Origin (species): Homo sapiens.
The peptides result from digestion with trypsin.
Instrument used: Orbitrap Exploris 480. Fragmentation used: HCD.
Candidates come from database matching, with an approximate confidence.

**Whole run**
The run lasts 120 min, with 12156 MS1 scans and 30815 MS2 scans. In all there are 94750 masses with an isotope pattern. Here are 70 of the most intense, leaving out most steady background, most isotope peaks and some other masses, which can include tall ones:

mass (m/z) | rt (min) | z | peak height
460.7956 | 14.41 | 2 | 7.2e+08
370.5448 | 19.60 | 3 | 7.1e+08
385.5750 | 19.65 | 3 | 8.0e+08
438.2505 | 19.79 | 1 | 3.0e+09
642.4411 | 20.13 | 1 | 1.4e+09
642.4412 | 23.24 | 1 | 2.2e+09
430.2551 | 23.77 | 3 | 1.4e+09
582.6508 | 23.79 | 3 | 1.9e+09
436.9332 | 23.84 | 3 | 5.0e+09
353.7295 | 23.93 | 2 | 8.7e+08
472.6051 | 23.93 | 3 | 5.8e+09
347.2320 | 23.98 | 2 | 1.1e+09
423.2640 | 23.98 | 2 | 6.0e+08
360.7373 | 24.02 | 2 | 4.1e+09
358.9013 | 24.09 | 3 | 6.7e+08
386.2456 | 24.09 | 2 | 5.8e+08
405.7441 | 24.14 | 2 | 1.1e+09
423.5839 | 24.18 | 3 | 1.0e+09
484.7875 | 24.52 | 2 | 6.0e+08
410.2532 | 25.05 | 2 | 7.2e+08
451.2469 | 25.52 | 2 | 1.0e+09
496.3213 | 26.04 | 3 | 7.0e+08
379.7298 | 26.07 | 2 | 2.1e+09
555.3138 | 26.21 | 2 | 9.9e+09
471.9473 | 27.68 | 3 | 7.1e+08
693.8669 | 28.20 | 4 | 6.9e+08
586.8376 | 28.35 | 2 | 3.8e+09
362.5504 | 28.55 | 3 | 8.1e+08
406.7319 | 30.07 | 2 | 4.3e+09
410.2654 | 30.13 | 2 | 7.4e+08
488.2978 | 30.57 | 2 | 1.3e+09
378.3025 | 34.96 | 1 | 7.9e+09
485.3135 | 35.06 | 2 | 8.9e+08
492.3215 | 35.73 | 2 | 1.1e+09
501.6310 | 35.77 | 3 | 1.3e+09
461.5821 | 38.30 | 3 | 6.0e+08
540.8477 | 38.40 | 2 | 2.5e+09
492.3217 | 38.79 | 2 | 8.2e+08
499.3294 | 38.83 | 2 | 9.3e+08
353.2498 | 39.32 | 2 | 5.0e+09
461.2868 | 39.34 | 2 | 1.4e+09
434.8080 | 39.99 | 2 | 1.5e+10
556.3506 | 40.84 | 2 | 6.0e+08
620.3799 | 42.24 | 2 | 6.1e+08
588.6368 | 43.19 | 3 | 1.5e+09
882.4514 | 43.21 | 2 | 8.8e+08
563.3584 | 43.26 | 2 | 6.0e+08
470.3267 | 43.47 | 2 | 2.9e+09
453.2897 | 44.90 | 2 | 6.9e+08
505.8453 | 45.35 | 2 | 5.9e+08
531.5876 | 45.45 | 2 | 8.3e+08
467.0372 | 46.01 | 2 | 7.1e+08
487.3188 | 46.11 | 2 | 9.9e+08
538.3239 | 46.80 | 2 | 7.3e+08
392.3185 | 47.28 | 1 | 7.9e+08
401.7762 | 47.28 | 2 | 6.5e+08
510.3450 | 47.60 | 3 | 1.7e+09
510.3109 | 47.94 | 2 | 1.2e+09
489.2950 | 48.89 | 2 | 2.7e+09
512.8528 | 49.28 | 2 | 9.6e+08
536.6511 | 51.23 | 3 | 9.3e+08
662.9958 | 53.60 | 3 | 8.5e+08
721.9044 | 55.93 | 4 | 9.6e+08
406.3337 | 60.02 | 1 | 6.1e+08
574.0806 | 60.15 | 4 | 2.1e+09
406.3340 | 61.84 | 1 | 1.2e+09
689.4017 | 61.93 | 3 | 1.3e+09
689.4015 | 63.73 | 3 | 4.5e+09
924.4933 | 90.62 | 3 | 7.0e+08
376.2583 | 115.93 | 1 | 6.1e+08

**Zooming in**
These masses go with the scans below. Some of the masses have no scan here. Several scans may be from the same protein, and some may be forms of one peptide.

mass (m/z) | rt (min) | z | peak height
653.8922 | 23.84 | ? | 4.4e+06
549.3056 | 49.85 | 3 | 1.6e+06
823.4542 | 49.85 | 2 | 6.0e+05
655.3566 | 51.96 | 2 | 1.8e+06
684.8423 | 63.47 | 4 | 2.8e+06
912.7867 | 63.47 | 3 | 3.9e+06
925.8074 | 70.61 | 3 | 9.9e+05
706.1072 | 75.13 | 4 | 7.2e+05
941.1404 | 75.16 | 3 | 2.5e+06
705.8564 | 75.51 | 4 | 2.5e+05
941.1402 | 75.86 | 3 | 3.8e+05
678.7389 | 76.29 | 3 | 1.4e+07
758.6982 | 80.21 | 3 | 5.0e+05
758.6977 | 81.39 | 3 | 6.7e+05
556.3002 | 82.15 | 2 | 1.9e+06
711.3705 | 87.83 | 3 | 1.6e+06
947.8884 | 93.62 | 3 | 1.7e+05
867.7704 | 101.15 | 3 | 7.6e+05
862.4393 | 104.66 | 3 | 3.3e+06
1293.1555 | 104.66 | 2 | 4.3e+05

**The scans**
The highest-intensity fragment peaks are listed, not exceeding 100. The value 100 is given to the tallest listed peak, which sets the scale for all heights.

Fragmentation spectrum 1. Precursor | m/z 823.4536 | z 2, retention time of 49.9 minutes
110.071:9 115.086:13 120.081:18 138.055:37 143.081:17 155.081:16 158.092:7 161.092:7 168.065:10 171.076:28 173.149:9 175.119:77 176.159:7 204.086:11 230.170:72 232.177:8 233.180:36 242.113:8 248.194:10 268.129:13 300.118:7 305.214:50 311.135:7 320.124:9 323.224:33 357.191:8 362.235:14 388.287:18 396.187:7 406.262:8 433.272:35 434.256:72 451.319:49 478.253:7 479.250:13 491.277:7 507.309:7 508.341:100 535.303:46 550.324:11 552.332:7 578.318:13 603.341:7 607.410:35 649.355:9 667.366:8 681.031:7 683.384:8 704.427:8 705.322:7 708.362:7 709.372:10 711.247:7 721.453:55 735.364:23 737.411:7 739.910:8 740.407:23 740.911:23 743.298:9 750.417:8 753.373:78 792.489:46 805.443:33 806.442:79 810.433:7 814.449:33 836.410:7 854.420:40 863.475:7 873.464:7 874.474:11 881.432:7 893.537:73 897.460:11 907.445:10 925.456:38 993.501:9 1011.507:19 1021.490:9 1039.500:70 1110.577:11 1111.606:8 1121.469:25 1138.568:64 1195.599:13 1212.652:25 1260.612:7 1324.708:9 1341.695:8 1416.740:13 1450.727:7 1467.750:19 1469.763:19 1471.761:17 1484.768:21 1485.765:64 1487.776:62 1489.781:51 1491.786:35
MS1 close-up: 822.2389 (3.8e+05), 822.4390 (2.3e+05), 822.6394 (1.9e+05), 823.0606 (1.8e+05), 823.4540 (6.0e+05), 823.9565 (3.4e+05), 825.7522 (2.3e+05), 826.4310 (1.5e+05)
Peak identities: y1 at 451.319, y2 at 508.341, y3 at 607.410, y4 at 721.453, y5 at 792.489, y6 at 893.537, y7 at 1111.606, y8 at 1212.652, b1 at 434.256, b2 at 535.303, b3 at 753.373, b4 at 854.420, b5 at 925.456, b6 at 1039.500, b7 at 1138.568, b8 at 1195.599, y4-NH3 at 704.427, b3-H2O at 735.364, b4-H2O at 836.410, b5-H2O at 907.445, b6-H2O at 1021.490, a1 at 406.262, a2 at 507.309, a5 at 897.460, a6 at 1011.507, a7 at 1110.577, precursor-H2O^2 at 814.449, internal TW[Dioxidation] at 320.124, whole tag at 305.214
Rank 1: [TMTpro]-ETW[Dioxidation]TANVGK[TMTpro] (confidence 90%)

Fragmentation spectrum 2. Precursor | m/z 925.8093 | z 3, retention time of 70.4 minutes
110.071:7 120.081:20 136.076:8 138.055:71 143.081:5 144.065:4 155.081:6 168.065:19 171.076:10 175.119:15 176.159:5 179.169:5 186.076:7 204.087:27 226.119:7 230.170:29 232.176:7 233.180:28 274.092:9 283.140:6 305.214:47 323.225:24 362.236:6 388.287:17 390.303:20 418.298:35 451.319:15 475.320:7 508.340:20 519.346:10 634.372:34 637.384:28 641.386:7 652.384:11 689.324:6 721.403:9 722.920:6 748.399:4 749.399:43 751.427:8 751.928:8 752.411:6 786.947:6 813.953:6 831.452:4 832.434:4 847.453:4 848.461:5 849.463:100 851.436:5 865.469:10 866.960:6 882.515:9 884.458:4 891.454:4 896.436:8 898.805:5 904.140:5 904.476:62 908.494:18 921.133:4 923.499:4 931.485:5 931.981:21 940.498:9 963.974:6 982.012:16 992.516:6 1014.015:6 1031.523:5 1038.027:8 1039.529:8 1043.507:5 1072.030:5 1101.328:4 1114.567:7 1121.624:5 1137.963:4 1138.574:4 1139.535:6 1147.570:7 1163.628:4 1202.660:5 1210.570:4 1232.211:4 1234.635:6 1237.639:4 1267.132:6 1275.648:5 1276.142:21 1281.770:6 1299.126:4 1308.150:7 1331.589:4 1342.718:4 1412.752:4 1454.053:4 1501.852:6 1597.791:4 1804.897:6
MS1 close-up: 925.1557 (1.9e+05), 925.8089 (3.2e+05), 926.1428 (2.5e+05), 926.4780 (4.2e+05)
Peak identities: y1 at 451.319, y2 at 508.340, y3 at 637.384, y4 at 752.411, y5 at 849.463, y6 at 1281.770, y6^2 at 641.386, y7^2 at 722.920, y8 at 1501.852, y8^2 at 751.427, y9^2 at 786.947, y10^2 at 866.960, y11^2 at 940.498, y12^2 at 1014.015, b1 at 418.298, b2 at 519.346, b3 at 634.372, b4 at 749.399, b5 at 896.436, b6 at 1043.507, b9 at 1331.589, b11^2 at 963.974, y5-H2O at 831.452, y5-NH3 at 832.434, y11-H2O^2 at 931.485, y11-NH3^2 at 931.981, y12-CH4SO^2 at 982.012, b7-CH4SO at 1139.535, b8-CH4SO at 1210.570, a1 at 390.303, a4 at 721.403, precursor-CH4SO^3 at 904.476, imm F at 120.081, imm Y at 136.076, whole tag at 305.214, y8^2 13C at 751.928
Rank 1: [TMTpro]-ITDN[Deamidated]M[Oxidation]FC[Carbamidomethyl]AGYK[TMTpro]PDEGK[TMTpro] (confidence 99%)

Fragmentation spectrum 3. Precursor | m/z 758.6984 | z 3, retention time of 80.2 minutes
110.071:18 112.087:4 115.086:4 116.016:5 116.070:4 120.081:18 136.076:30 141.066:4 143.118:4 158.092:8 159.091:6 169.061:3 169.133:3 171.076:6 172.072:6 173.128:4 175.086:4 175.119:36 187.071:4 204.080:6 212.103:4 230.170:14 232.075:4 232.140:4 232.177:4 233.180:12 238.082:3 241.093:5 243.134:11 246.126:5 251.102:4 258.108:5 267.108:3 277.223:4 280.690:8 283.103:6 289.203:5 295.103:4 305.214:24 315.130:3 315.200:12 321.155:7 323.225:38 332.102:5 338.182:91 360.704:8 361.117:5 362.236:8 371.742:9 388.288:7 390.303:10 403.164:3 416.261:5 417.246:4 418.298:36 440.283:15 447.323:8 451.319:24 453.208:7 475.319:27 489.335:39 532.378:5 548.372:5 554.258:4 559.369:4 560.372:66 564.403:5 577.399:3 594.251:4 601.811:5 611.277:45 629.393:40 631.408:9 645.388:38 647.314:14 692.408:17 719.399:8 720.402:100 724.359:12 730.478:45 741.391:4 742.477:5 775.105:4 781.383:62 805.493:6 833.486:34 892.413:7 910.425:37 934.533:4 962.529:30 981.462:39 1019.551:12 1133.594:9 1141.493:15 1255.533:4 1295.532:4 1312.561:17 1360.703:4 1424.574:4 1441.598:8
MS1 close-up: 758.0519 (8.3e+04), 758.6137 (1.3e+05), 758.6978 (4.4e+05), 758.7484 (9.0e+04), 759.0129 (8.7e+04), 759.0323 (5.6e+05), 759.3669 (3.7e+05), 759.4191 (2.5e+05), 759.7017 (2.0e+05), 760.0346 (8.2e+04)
Peak identities: y1 at 175.119, y2 at 338.182, y3 at 453.208, y4 at 554.258, y5 at 611.277, y6 at 724.359, y7 at 781.383, y8 at 910.425, y9 at 981.462, y10 at 1141.493, y11 at 1255.533, y12 at 1312.561, y13 at 1441.598, b1 at 418.298, b2 at 489.335, b3 at 560.372, b4 at 720.402, b5 at 833.486, b6 at 962.529, b7 at 1019.551, b8 at 1133.594, y1-NH3 at 158.092, y2-NH3 at 321.155, y5-NH3 at 594.251, y8-H2O at 892.413, y12-NH3 at 1295.532, y13-NH3 at 1424.574, a1 at 390.303, a3 at 532.378, a4 at 692.408, a5 at 805.493, a6 at 934.533, internal EG-H2O at 169.061, internal GN at 172.072, internal EG at 187.071, internal AC[Carbamidomethyl]-CO at 204.080, internal AC[Carbamidomethyl] at 232.075, internal LE at 243.134, internal AEG at 258.108, internal GNC[Carbamidomethyl] at 332.102, internal C[Carbamidomethyl]AE at 361.117, internal C[Carbamidomethyl]LE at 403.164, imm R-NH3 at 112.087, imm Y at 136.076, whole tag at 305.214
Rank 1: [TMTpro]-LAAC[Carbamidomethyl]LEGNC[Carbamidomethyl]AEGLGTN[Deamidated]YR (confidence 99%)

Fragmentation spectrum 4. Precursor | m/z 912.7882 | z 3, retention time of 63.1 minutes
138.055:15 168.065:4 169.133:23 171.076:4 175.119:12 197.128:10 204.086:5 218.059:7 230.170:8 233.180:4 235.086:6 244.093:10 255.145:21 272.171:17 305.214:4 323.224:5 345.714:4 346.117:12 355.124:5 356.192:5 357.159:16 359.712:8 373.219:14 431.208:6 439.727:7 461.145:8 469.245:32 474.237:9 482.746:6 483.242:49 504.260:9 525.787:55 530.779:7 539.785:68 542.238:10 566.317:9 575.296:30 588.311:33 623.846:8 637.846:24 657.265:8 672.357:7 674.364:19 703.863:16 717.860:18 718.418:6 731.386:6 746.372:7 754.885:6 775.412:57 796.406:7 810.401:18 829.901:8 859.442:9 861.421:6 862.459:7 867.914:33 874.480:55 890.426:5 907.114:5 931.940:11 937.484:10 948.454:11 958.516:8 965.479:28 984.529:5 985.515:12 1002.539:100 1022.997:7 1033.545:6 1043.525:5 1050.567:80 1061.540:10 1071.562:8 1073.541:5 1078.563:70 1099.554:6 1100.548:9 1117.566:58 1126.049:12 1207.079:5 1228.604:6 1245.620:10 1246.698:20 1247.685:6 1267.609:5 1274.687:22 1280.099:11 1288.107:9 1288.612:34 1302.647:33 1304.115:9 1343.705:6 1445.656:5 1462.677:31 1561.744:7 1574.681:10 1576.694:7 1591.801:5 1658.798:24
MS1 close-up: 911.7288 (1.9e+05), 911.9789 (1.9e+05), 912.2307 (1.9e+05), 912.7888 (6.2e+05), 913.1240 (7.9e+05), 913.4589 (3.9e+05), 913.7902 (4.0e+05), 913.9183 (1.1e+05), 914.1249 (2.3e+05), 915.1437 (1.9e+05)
Peak identities: y1 at 175.119, y2 at 272.171, y3 at 373.219, y4 at 504.260, y5 at 575.296, y6 at 674.364, y7 at 775.412, y8 at 874.480, y9 at 1002.539, y10 at 1117.566, y11 at 1245.620, y12 at 1302.647, y13 at 1462.677, y14 at 1561.744, y15 at 1658.798, y15^2 at 829.901, b3 at 718.418, b3^2 at 359.712, b4^2 at 439.727, b5 at 965.479, b5^2 at 483.242, b6 at 1078.563, b6^2 at 539.785, b7^2 at 588.311, b8 at 1274.687, b8^2 at 637.846, b9^2 at 717.860, b10^2 at 746.372, b11^2 at 810.401, b12^2 at 867.914, b13^2 at 931.940, y2-NH3 at 255.145, y3-NH3 at 356.192, y9-H2O at 984.529, y9-NH3 at 985.515, y10-H2O at 1099.554, y10-NH3 at 1100.548, y11-NH3 at 1228.604, y13-NH3 at 1445.656, b4-NH3 at 861.421, b5-NH3 at 948.454, b5-H2O^2 at 474.237, b6-NH3 at 1061.540, b6-H2O^2 at 530.779, b15-H2O^2 at 1022.997, a5 at 937.484, a6 at 1050.567, precursor-NH3^3 at 907.114, internal PV-CO at 169.133, internal PV at 197.128, internal C[Carbamidomethyl]G at 218.059, internal QD at 244.093, internal C[Carbamidomethyl]GQ at 346.117, internal PVC[Carbamidomethyl] at 357.159, internal C[Carbamidomethyl]GQD at 461.145, internal PVC[Carbamidomethyl]GQ at 542.238, internal PVC[Carbamidomethyl]GQD at 657.265, whole tag at 305.214
Rank 1: [TMTpro]-RQEC[Carbamidomethyl]SIPVC[Carbamidomethyl]GQDQVTVAMTPR (confidence 99%)

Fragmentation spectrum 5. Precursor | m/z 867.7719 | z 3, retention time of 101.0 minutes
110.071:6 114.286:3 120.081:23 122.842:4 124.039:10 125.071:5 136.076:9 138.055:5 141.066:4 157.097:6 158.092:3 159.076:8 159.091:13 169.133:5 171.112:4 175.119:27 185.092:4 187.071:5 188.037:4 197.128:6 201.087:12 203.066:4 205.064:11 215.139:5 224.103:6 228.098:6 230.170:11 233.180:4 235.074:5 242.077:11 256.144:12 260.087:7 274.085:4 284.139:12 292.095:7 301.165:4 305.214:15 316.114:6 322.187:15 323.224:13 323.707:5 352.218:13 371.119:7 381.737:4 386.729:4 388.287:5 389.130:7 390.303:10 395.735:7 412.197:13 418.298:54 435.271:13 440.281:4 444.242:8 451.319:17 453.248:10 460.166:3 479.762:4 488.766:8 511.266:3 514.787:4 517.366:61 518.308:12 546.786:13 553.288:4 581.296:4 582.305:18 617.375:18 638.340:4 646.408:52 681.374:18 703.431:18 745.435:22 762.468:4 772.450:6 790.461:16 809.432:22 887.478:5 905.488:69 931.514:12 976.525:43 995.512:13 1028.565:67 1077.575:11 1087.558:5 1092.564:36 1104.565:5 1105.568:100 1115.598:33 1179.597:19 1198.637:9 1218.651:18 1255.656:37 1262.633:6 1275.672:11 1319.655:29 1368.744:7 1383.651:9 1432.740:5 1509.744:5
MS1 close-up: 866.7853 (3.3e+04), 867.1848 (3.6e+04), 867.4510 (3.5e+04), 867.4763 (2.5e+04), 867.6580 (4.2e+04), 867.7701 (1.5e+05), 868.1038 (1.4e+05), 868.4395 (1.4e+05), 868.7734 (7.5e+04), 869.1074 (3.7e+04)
Peak identities: y1 at 175.119, y2 at 322.187, y3 at 435.271, y4 at 582.305, y5 at 681.374, y6 at 809.432, y7 at 995.512, y8 at 1092.564, y8^2 at 546.786, y9 at 1179.597, y11 at 1383.651, b1 at 418.298, b2 at 517.366, b3 at 646.408, b4 at 703.431, b5 at 790.461, b6 at 905.488, b7 at 976.525, b8 at 1105.568, b9 at 1218.651, b10 at 1275.672, b12 at 1509.744, y1-NH3 at 158.092, y4-CH4SO at 518.308, y5-CH4SO at 617.375, y6-CH4SO at 745.435, y7-CH4SO at 931.514, y8-CH4SO at 1028.565, y8-CH4SO^2 at 514.787, y9-CH4SO at 1115.598, y9-H2O^2 at 581.296, y10-CH4SO at 1262.633, y11-CH4SO at 1319.655, y12-CH4SO at 1432.740, b5-H2O at 772.450, b6-H2O at 887.478, b8-H2O at 1087.558, a1 at 390.303, a5 at 762.468, a8 at 1077.575, internal SP-CO at 157.097, internal EG-CO at 159.076, internal IG at 171.112, internal SP at 185.092, internal EG at 187.071, internal AE at 201.087, internal SD at 203.066, internal GM[Oxidation] at 205.064, internal M[Oxidation]S at 235.074, internal GSD-H2O at 242.077, internal PW-CO at 256.144, internal GSD at 260.087, internal GM[Oxidation]S-H2O at 274.085, internal PW at 284.139, internal GM[Oxidation]S at 292.095, internal DAE at 316.114, internal EGSD at 389.130, internal PWQ at 412.197, internal PWQV at 511.266, imm F at 120.081, imm W at 159.091, whole tag at 305.214
Rank 1: [TMTpro]-IVEGSDAEIGM[Oxidation]SPWQVM[Oxidation]LFR (confidence 99%)

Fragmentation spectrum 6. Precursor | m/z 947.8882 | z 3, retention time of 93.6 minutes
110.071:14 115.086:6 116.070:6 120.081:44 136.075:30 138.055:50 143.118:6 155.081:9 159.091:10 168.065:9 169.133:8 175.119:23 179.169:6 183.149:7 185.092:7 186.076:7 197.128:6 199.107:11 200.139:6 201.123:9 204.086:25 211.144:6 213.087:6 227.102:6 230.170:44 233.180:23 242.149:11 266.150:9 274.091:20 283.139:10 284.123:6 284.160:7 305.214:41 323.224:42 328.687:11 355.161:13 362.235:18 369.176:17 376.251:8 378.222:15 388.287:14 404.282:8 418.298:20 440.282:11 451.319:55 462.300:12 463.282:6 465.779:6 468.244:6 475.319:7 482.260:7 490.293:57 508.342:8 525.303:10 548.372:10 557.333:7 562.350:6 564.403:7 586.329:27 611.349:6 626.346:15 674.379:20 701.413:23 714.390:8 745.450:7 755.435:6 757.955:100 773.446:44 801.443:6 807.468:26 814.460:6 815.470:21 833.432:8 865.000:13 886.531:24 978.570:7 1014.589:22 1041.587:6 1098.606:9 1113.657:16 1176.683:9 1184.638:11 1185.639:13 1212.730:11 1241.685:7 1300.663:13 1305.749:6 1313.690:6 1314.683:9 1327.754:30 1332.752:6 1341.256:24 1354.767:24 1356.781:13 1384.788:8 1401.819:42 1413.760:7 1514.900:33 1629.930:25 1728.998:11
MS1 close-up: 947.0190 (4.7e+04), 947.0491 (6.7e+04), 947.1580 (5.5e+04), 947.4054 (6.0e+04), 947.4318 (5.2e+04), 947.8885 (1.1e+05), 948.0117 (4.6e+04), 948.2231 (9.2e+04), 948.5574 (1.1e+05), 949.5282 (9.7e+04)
Peak identities: y1 at 451.319, y2 at 611.349, y4 at 807.468, y9 at 1401.819, y9^2 at 701.413, y10 at 1514.900, y10^2 at 757.955, y11 at 1629.930, y11^2 at 815.470, y12 at 1728.998, y12^2 at 865.000, y14^2 at 978.570, y18^2 at 1176.683, b1 at 362.235, b2 at 490.293, b4 at 674.379, b5 at 773.446, b6 at 886.531, b7 at 1014.589, b8 at 1113.657, b9 at 1212.730, b10 at 1327.754, y9-NH3 at 1384.788, b5-H2O at 755.435, a2 at 462.300, a5 at 745.450, internal PV-CO at 169.133, internal LP-CO at 183.149, internal PS at 185.092, internal PV at 197.128, internal LP at 211.144, internal LQ at 242.149, internal PSV-H2O at 266.150, internal PSV at 284.160, internal PSVLQ at 525.303, whole tag at 305.214
Rank 1: [TMTpro]-GQPSVLQVVN[Deamidated]LPIVERPVC[Carbamidomethyl]K[TMTpro] (confidence 99%)

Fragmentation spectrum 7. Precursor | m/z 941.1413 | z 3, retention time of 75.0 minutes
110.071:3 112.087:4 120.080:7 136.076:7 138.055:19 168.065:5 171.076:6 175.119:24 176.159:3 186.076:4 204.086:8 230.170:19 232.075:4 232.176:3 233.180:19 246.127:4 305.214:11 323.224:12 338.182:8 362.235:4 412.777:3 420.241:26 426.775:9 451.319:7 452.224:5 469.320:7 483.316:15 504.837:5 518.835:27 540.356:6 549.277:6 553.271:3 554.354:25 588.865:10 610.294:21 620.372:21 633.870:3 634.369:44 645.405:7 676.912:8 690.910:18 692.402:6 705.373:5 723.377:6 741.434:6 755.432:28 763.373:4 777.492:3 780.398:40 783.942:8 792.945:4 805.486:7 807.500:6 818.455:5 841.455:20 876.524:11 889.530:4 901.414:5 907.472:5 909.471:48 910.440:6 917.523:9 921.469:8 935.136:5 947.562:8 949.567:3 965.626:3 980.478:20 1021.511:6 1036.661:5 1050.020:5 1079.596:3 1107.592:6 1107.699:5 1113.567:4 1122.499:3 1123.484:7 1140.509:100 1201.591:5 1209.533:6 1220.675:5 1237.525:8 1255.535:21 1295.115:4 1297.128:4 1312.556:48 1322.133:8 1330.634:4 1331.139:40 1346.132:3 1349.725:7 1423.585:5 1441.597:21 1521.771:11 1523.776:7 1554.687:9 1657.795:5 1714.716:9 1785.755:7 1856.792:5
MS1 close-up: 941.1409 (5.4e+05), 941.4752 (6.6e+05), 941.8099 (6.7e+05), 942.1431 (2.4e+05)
Against scan 3, this peptide measures about 547.33 Da heavier. The peaks in common include scan 3's y1, y2, y11, y12 and y13. Moved by the same mass: scan 3's b1 to 965.626 (b3 here), b2 to 1036.661 (b4 here), b3 to 1107.699 (b5 here).
Peak identities: y1 at 175.119, y2 at 338.182, y3 at 452.224, y4 at 553.271, y5 at 610.294, y6 at 723.377, y7 at 780.398, y9 at 980.478, y10 at 1140.509, y11 at 1255.535, y12 at 1312.556, y13 at 1441.597, y14 at 1554.687, y15 at 1714.716, y16 at 1785.755, y17 at 1856.792, y19^2 at 1201.591, b1 at 420.241, b2^2 at 426.775, b3 at 965.626, b3^2 at 483.316, b4 at 1036.661, b4^2 at 518.835, b5 at 1107.699, b5^2 at 554.354, b6^2 at 634.369, b7^2 at 690.910, b8^2 at 755.432, b9^2 at 783.942, b10^2 at 841.455, b11^2 at 921.469, b13^2 at 1021.511, b14^2 at 1050.020, y6-H2O at 705.373, y7-NH3 at 763.373, y10-H2O at 1122.499, y10-NH3 at 1123.484, y11-H2O at 1237.525, y13-H2O at 1423.585, precursor-H2O^3 at 935.136, internal AC[Carbamidomethyl] at 232.075, imm R-NH3 at 112.087, imm Y at 136.076, whole tag at 305.214
Rank 1: [TMTpro]-DK[TMTpro]LAAC[Carbamidomethyl]LEGN[Deamidated]C[Carbamidomethyl]AEGLGTNYR (confidence 99%)

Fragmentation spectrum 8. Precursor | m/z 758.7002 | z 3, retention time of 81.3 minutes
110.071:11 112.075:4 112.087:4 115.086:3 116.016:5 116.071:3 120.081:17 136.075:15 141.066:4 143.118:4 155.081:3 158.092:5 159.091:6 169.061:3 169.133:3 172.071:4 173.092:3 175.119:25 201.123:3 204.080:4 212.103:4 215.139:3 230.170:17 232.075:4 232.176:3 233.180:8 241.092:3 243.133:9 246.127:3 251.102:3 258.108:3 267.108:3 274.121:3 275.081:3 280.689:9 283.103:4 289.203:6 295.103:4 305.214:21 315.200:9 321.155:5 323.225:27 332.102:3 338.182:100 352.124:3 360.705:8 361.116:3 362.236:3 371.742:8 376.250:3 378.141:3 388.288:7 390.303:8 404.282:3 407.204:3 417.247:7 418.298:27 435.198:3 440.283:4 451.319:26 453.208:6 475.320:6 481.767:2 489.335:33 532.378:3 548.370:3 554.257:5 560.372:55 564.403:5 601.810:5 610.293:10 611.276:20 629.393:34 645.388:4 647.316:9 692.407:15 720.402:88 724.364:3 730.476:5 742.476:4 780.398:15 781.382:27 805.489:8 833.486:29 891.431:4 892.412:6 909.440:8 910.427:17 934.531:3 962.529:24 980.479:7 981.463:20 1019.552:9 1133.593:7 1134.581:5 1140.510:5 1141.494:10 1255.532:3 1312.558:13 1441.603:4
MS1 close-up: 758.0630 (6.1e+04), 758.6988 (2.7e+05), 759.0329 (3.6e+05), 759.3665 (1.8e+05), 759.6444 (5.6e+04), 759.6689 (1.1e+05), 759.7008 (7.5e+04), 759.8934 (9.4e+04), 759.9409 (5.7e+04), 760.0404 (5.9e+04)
Same precursor as scan 3. Recurring here: scan 3's y6, y7, y8, y9, y10, y11, y12 and y13.
Peak identities: y1 at 175.119, y2 at 338.182, y3 at 453.208, y4 at 554.257, y5 at 611.276, y6 at 724.364, y7 at 781.382, y8 at 910.427, y9 at 981.463, y10 at 1141.494, y11 at 1255.532, y12 at 1312.558, y13 at 1441.603, b1 at 418.298, b2 at 489.335, b3 at 560.372, b4 at 720.402, b5 at 833.486, b6 at 962.529, b7 at 1019.552, b8 at 1133.593, y1-NH3 at 158.092, y2-NH3 at 321.155, y3-H2O at 435.198, y8-H2O at 892.412, a1 at 390.303, a3 at 532.378, a4 at 692.407, a5 at 805.489, a6 at 934.531, internal GN at 172.071, internal AC[Carbamidomethyl]-CO at 204.080, internal LE-CO at 215.139, internal AC[Carbamidomethyl] at 232.075, internal LE at 243.133, internal C[Carbamidomethyl]L-CO at 246.127, internal AEG at 258.108, internal C[Carbamidomethyl]L at 274.121, internal NC[Carbamidomethyl] at 275.081, internal GNC[Carbamidomethyl] at 332.102, internal C[Carbamidomethyl]AE at 361.116, imm R-NH3 at 112.087, imm Y at 136.075, whole tag at 305.214
Rank 1: [TMTpro]-LAAC[Carbamidomethyl]LEGNC[Carbamidomethyl]AEGLGTN[Deamidated]YR (confidence 99%)

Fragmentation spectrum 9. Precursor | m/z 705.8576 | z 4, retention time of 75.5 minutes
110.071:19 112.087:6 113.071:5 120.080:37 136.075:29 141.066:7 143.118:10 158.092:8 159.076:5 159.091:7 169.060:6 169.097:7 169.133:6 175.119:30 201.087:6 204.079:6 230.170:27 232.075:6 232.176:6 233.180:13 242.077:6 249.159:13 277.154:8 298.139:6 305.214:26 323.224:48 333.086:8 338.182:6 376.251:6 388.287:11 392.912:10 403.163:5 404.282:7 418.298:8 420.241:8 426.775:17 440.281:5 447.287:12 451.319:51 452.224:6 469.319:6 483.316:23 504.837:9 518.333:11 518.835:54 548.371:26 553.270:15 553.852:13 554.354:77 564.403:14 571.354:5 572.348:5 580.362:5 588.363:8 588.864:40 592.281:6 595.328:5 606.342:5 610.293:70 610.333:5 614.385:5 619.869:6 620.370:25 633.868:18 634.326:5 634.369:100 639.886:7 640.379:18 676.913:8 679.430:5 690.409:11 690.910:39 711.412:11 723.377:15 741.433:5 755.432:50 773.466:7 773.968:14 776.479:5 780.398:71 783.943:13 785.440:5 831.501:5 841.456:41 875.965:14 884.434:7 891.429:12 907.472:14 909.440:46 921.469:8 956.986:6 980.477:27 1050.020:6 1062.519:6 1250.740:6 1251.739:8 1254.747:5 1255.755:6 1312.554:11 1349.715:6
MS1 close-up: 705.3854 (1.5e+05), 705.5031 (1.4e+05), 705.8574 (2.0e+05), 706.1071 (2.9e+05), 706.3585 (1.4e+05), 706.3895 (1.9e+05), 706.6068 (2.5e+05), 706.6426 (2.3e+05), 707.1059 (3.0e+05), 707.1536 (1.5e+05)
Relative to scan 7, this peptide measures about 1.00 Da lighter. Recurring here: scan 7's y1, y2, y3, y4, y5, y6, y7 and y9.
Peak identities: y1 at 175.119, y2 at 338.182, y3 at 452.224, y4 at 553.270, y5 at 610.293, y6 at 723.377, y7 at 780.398, y8 at 909.440, y9 at 980.477, b1 at 420.241, b2^2 at 426.775, b3^2 at 483.316, b4^2 at 518.835, b5^2 at 554.354, b6^2 at 634.369, b7^2 at 690.910, b8^2 at 755.432, b9^2 at 783.943, y1-NH3 at 158.092, y5-H2O at 592.281, y8-H2O at 891.429, internal GT-H2O at 141.066, internal GT at 159.076, internal AE at 201.087, internal AC[Carbamidomethyl]-CO at 204.079, internal AC[Carbamidomethyl] at 232.075, internal C[Carbamidomethyl]LE at 403.163, imm R-NH3 at 112.087, imm Y at 136.075, whole tag at 305.214
Rank 1: [TMTpro]-DK[TMTpro]LAAC[Carbamidomethyl]LEGNC[Carbamidomethyl]AEGLGTNYR (confidence 99%)

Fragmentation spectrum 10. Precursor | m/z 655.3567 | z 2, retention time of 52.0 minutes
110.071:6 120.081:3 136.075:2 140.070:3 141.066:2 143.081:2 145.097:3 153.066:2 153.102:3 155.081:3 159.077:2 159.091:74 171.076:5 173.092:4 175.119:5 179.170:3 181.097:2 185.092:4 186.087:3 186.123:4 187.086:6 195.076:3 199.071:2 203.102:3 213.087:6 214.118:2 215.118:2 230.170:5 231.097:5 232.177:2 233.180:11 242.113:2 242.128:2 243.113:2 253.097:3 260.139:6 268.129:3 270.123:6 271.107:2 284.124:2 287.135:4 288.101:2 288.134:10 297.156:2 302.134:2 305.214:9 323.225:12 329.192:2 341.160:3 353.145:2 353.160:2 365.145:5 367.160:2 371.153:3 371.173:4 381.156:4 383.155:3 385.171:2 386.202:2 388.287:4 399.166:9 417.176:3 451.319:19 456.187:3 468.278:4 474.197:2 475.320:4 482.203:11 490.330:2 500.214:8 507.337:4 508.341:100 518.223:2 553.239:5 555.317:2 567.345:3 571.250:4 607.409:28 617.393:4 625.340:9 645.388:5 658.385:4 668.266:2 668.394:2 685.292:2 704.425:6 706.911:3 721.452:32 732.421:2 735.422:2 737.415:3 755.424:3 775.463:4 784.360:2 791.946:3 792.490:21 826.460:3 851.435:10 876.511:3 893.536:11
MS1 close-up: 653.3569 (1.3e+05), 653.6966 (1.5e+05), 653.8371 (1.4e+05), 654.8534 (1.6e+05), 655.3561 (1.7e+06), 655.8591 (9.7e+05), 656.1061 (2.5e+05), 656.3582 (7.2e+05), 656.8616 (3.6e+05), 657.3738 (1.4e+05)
Relative to scan 1, the neutral mass is about 336.19 Da lighter. Shared peaks include scan 1's y1, y2, y3, y4, y5 and y6. Shifted by that mass: that scan's b3 to 417.176, b4 to 518.223.
Peak identities: y1 at 451.319, y2 at 508.341, y3 at 607.409, y4 at 721.452, y5 at 792.490, y6 at 893.536, b2 at 231.097, b3 at 417.176, b4 at 518.223, y2-H2O at 490.330, y4-NH3 at 704.425, y5-NH3 at 775.463, y6-NH3 at 876.511, b2-H2O at 213.087, b3-H2O at 399.166, b4-H2O at 500.214, b5-H2O at 571.250, b6-H2O at 685.292, b7-H2O at 784.360, a2 at 203.102, internal TA-CO at 145.097, internal TA-H2O at 155.081, internal TA at 173.092, internal AN at 186.087, internal NV-CO at 186.123, internal NV at 214.118, internal TW-CO at 260.139, internal TW-H2O at 270.123, internal TAN at 287.135, internal TW at 288.134, internal TANV at 386.202, imm W at 159.091, whole tag at 305.214
Rank 1: ETWTANVGK[TMTpro] (confidence 99%)

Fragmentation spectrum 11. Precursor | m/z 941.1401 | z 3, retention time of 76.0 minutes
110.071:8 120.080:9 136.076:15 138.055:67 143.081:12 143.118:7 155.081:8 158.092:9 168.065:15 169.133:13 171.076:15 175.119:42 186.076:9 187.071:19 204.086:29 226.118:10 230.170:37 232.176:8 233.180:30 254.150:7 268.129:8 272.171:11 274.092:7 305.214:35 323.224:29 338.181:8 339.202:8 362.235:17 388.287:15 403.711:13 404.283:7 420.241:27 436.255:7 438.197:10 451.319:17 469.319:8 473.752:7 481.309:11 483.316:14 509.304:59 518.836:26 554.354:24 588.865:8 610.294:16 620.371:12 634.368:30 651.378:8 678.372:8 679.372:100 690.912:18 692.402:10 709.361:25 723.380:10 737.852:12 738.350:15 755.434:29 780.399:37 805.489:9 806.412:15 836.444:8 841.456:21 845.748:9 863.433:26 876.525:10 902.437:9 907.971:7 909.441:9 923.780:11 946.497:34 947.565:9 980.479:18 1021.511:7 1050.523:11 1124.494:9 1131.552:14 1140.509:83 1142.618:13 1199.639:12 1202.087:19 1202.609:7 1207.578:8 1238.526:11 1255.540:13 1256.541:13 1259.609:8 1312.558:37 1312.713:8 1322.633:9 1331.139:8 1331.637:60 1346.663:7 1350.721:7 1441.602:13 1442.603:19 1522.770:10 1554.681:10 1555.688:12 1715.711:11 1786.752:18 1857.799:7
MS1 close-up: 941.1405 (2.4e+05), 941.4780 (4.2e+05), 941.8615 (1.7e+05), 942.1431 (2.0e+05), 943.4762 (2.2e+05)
Same precursor as scan 7. Recurring here: that scan's y6, y7, y9, y10, y11, y12, y13 and y14.
Peak identities: y1 at 175.119, y2 at 338.181, y5 at 610.294, y6 at 723.380, y7 at 780.399, y8 at 909.441, y9 at 980.479, y10 at 1140.509, y11 at 1255.540, y12 at 1312.558, y13 at 1441.602, y14 at 1554.681, b1 at 420.241, b3^2 at 483.316, b4^2 at 518.836, b5^2 at 554.354, b6^2 at 634.368, b7^2 at 690.912, b8^2 at 755.434, b10^2 at 841.456, b13^2 at 1021.511, y1-NH3 at 158.092, imm Y at 136.076, whole tag at 305.214, y11 13C at 1256.541, y13 13C at 1442.603, y14 13C at 1555.688
Rank 1: [TMTpro]-DK[TMTpro]LAAC[Carbamidomethyl]LEGN[Deamidated]C[Carbamidomethyl]AEGLGTNYR (confidence 99%)

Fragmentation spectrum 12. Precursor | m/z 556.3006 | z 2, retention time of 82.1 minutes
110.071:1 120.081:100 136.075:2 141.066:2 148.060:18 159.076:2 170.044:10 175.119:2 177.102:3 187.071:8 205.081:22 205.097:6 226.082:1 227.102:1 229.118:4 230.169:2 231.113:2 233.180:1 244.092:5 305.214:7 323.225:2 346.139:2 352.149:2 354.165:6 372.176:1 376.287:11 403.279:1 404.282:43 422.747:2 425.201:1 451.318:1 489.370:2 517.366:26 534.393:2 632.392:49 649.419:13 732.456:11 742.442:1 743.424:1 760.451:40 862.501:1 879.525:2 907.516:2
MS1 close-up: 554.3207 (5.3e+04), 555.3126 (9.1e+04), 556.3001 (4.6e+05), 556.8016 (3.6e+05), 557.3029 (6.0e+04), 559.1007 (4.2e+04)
Peak identities: y1 at 148.060, y2 at 205.081, y3 at 352.149, b1 at 404.282, b2 at 517.366, b3 at 632.392, b4 at 760.451, b5 at 907.516, y2-H2O at 187.071, b4-H2O at 742.442, b4-NH3 at 743.424, a1 at 376.287, a2 at 489.370, a4 at 732.456, a5 at 879.525, internal FG-CO at 177.102, internal FG at 205.097, internal ID at 229.118, internal DQ at 244.092, imm F at 120.081, whole tag at 305.214
Rank 1: [TMTpro]-VIDQFGE (confidence 90%) or [TMTpro]-VLDQFGE (confidence 10%)

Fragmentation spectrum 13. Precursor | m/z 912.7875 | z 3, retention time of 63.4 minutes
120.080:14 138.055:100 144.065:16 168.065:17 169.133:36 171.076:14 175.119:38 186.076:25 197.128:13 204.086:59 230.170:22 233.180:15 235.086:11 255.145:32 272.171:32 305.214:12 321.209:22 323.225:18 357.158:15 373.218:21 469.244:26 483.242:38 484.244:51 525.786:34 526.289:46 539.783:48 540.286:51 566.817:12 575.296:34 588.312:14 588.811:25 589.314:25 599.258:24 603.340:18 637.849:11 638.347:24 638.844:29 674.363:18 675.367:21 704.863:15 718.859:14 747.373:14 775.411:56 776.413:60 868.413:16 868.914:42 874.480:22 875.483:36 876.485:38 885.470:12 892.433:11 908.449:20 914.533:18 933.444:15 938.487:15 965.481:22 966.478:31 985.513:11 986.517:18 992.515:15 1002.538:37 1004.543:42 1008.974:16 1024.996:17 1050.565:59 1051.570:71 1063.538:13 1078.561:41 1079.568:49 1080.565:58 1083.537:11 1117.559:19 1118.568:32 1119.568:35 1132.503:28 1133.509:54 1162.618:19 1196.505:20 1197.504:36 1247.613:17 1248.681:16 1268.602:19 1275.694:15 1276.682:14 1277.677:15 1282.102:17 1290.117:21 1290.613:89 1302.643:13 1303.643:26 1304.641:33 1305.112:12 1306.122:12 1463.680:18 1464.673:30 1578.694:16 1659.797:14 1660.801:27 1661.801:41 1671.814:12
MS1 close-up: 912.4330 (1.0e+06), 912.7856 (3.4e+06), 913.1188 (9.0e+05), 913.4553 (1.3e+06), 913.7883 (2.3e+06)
Same precursor as scan 4 and at about the same time. The peaks in common include that scan's y3, y5, y6, y7, y8, y9, y10 and y12.
Peak identities: y1 at 175.119, y2 at 272.171, y3 at 373.218, y5 at 575.296, y6 at 674.363, y7 at 775.411, y8 at 874.480, y9 at 1002.538, y10 at 1117.559, y12 at 1302.643, b5 at 965.481, b5^2 at 483.242, b6 at 1078.561, b6^2 at 539.783, b7^2 at 588.312, b8^2 at 637.849, y2-NH3 at 255.145, y9-NH3 at 985.513, a6 at 1050.565, whole tag at 305.214, b6^2 13C at 540.286, a6 13C at 1051.570, b6 13C at 1079.568, b6 13C2 at 1080.565
Rank 1: [TMTpro]-RQEC[Carbamidomethyl]SIPVC[Carbamidomethyl]GQDQVTVAMTPR (confidence 99%)

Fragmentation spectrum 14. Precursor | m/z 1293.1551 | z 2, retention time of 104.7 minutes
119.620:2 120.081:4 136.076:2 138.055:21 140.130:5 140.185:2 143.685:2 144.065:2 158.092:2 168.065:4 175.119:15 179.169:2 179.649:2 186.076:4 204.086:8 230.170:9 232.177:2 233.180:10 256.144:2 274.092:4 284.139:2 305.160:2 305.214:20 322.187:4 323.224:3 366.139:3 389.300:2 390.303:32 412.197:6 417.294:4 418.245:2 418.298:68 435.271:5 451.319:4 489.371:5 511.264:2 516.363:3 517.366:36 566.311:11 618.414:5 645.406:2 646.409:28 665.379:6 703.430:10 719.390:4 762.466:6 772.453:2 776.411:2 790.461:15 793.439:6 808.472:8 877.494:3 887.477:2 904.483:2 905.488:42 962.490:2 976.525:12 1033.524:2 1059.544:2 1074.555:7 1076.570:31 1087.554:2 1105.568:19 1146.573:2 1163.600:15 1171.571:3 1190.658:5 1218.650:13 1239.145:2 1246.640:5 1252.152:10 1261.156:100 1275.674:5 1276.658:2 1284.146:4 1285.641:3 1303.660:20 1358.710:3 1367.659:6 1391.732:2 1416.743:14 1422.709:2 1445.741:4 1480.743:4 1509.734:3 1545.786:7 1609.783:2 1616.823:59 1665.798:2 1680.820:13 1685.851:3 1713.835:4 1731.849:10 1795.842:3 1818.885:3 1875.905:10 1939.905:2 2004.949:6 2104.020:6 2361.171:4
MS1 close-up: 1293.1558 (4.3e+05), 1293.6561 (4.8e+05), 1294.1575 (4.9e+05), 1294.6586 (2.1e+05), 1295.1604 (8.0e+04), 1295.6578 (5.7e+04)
Relative to scan 5, the neutral mass is about 16.00 Da lighter. Recurring here: scan 5's b7, b8, b9, b10, b12, y1, y2 and y3. Shifted by that mass: scan 5's y4 to 566.311, y5 to 665.379, y6 to 793.439, y8 to 1076.570, y9 to 1163.600.
Peak identities: y1 at 175.119, y2 at 322.187, y3 at 435.271, y4 at 566.311, y5 at 665.379, y6 at 793.439, y8 at 1076.570, y9 at 1163.600, y11 at 1367.659, y12 at 1480.743, y13 at 1609.783, y14 at 1680.820, y15 at 1795.842, y17 at 1939.905, b1 at 418.298, b2 at 517.366, b3 at 646.409, b4 at 703.430, b5 at 790.461, b6 at 905.488, b7 at 976.525, b8 at 1105.568, b9 at 1218.650, b10 at 1275.674, b11 at 1422.709, b12 at 1509.734, y1-NH3 at 158.092, y2-NH3 at 305.160, y3-NH3 at 418.245, y6-NH3 at 776.411, y7-NH3 at 962.490, y8-NH3 at 1059.544, y9-NH3 at 1146.573, y10-CH4SO at 1246.640, y11-CH4SO at 1303.660, y12-CH4SO at 1416.743, y13-CH4SO at 1545.786, y14-CH4SO at 1616.823, y15-CH4SO at 1731.849, y16-CH4SO at 1818.885, y17-CH4SO at 1875.905, y18-CH4SO at 2004.949, y19-CH4SO at 2104.020, b5-H2O at 772.453, b6-H2O at 887.477, b8-H2O at 1087.554, b11-CH4SO at 1358.710, b12-CH4SO at 1445.741, a1 at 390.303, a2 at 489.371, a3 at 618.414, a5 at 762.466, a6 at 877.494, a9 at 1190.658, precursor-CH4SO^2 at 1261.156, precursor-H2O^2 at 1284.146, internal PW-CO at 256.144, internal PW at 284.139, internal PWQ at 412.197, internal PWQV at 511.264, imm F at 120.081, whole tag at 305.214
Rank 1: [TMTpro]-IVEGSDAEIGM[Oxidation]SPWQVMLFR (confidence 99%)

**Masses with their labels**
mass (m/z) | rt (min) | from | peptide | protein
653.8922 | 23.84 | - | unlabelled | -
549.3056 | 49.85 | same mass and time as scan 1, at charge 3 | [TMTpro]-ETW[Dioxidation]TANVGK[TMTpro] | F2
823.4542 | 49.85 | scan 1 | [TMTpro]-ETW[Dioxidation]TANVGK[TMTpro] | F2
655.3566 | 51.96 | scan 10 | ETWTANVGK[TMTpro] | F2
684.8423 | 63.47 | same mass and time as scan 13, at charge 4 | [TMTpro]-RQEC[Carbamidomethyl]SIPVC[Carbamidomethyl]GQDQVTVAMTPR | F2
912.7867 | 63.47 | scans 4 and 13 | [TMTpro]-RQEC[Carbamidomethyl]SIPVC[Carbamidomethyl]GQDQVTVAMTPR | F2
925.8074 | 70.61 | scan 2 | [TMTpro]-ITDN[Deamidated]M[Oxidation]FC[Carbamidomethyl]AGYK[TMTpro]PDEGK[TMTpro] | F2
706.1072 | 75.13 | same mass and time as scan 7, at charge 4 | [TMTpro]-DK[TMTpro]LAAC[Carbamidomethyl]LEGN[Deamidated]C[Carbamidomethyl]AEGLGTNYR | F2
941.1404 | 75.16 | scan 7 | [TMTpro]-DK[TMTpro]LAAC[Carbamidomethyl]LEGN[Deamidated]C[Carbamidomethyl]AEGLGTNYR | F2
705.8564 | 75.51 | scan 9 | [TMTpro]-DK[TMTpro]LAAC[Carbamidomethyl]LEGNC[Carbamidomethyl]AEGLGTNYR | F2
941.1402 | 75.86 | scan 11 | [TMTpro]-DK[TMTpro]LAAC[Carbamidomethyl]LEGN[Deamidated]C[Carbamidomethyl]AEGLGTNYR | F2
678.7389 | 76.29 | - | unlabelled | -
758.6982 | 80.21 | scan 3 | [TMTpro]-LAAC[Carbamidomethyl]LEGNC[Carbamidomethyl]AEGLGTN[Deamidated]YR | F2
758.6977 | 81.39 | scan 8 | [TMTpro]-LAAC[Carbamidomethyl]LEGNC[Carbamidomethyl]AEGLGTN[Deamidated]YR | F2
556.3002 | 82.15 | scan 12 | [TMTpro]-VIDQFGE | F2 (or a close relative)
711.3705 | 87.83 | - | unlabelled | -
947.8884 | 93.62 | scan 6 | [TMTpro]-GQPSVLQVVN[Deamidated]LPIVERPVC[Carbamidomethyl]K[TMTpro] | F2
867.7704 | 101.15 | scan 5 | [TMTpro]-IVEGSDAEIGM[Oxidation]SPWQVM[Oxidation]LFR | F2
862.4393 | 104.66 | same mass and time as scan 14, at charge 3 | [TMTpro]-IVEGSDAEIGM[Oxidation]SPWQVMLFR | F2
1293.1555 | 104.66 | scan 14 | [TMTpro]-IVEGSDAEIGM[Oxidation]SPWQVMLFR | F2

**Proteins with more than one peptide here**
- Scans 1, 2, 3, 4, 5, 6, 7, 8, 9, 10, 11, 12, 13 and 14: 8 peptides of Prothrombin (F2, P00734). These scans cover residues 98-117, 178-198, 364-383, 509-537, 544-559 and 616-622 of its 622 residues. 1 of the peptides could also come from a close relative.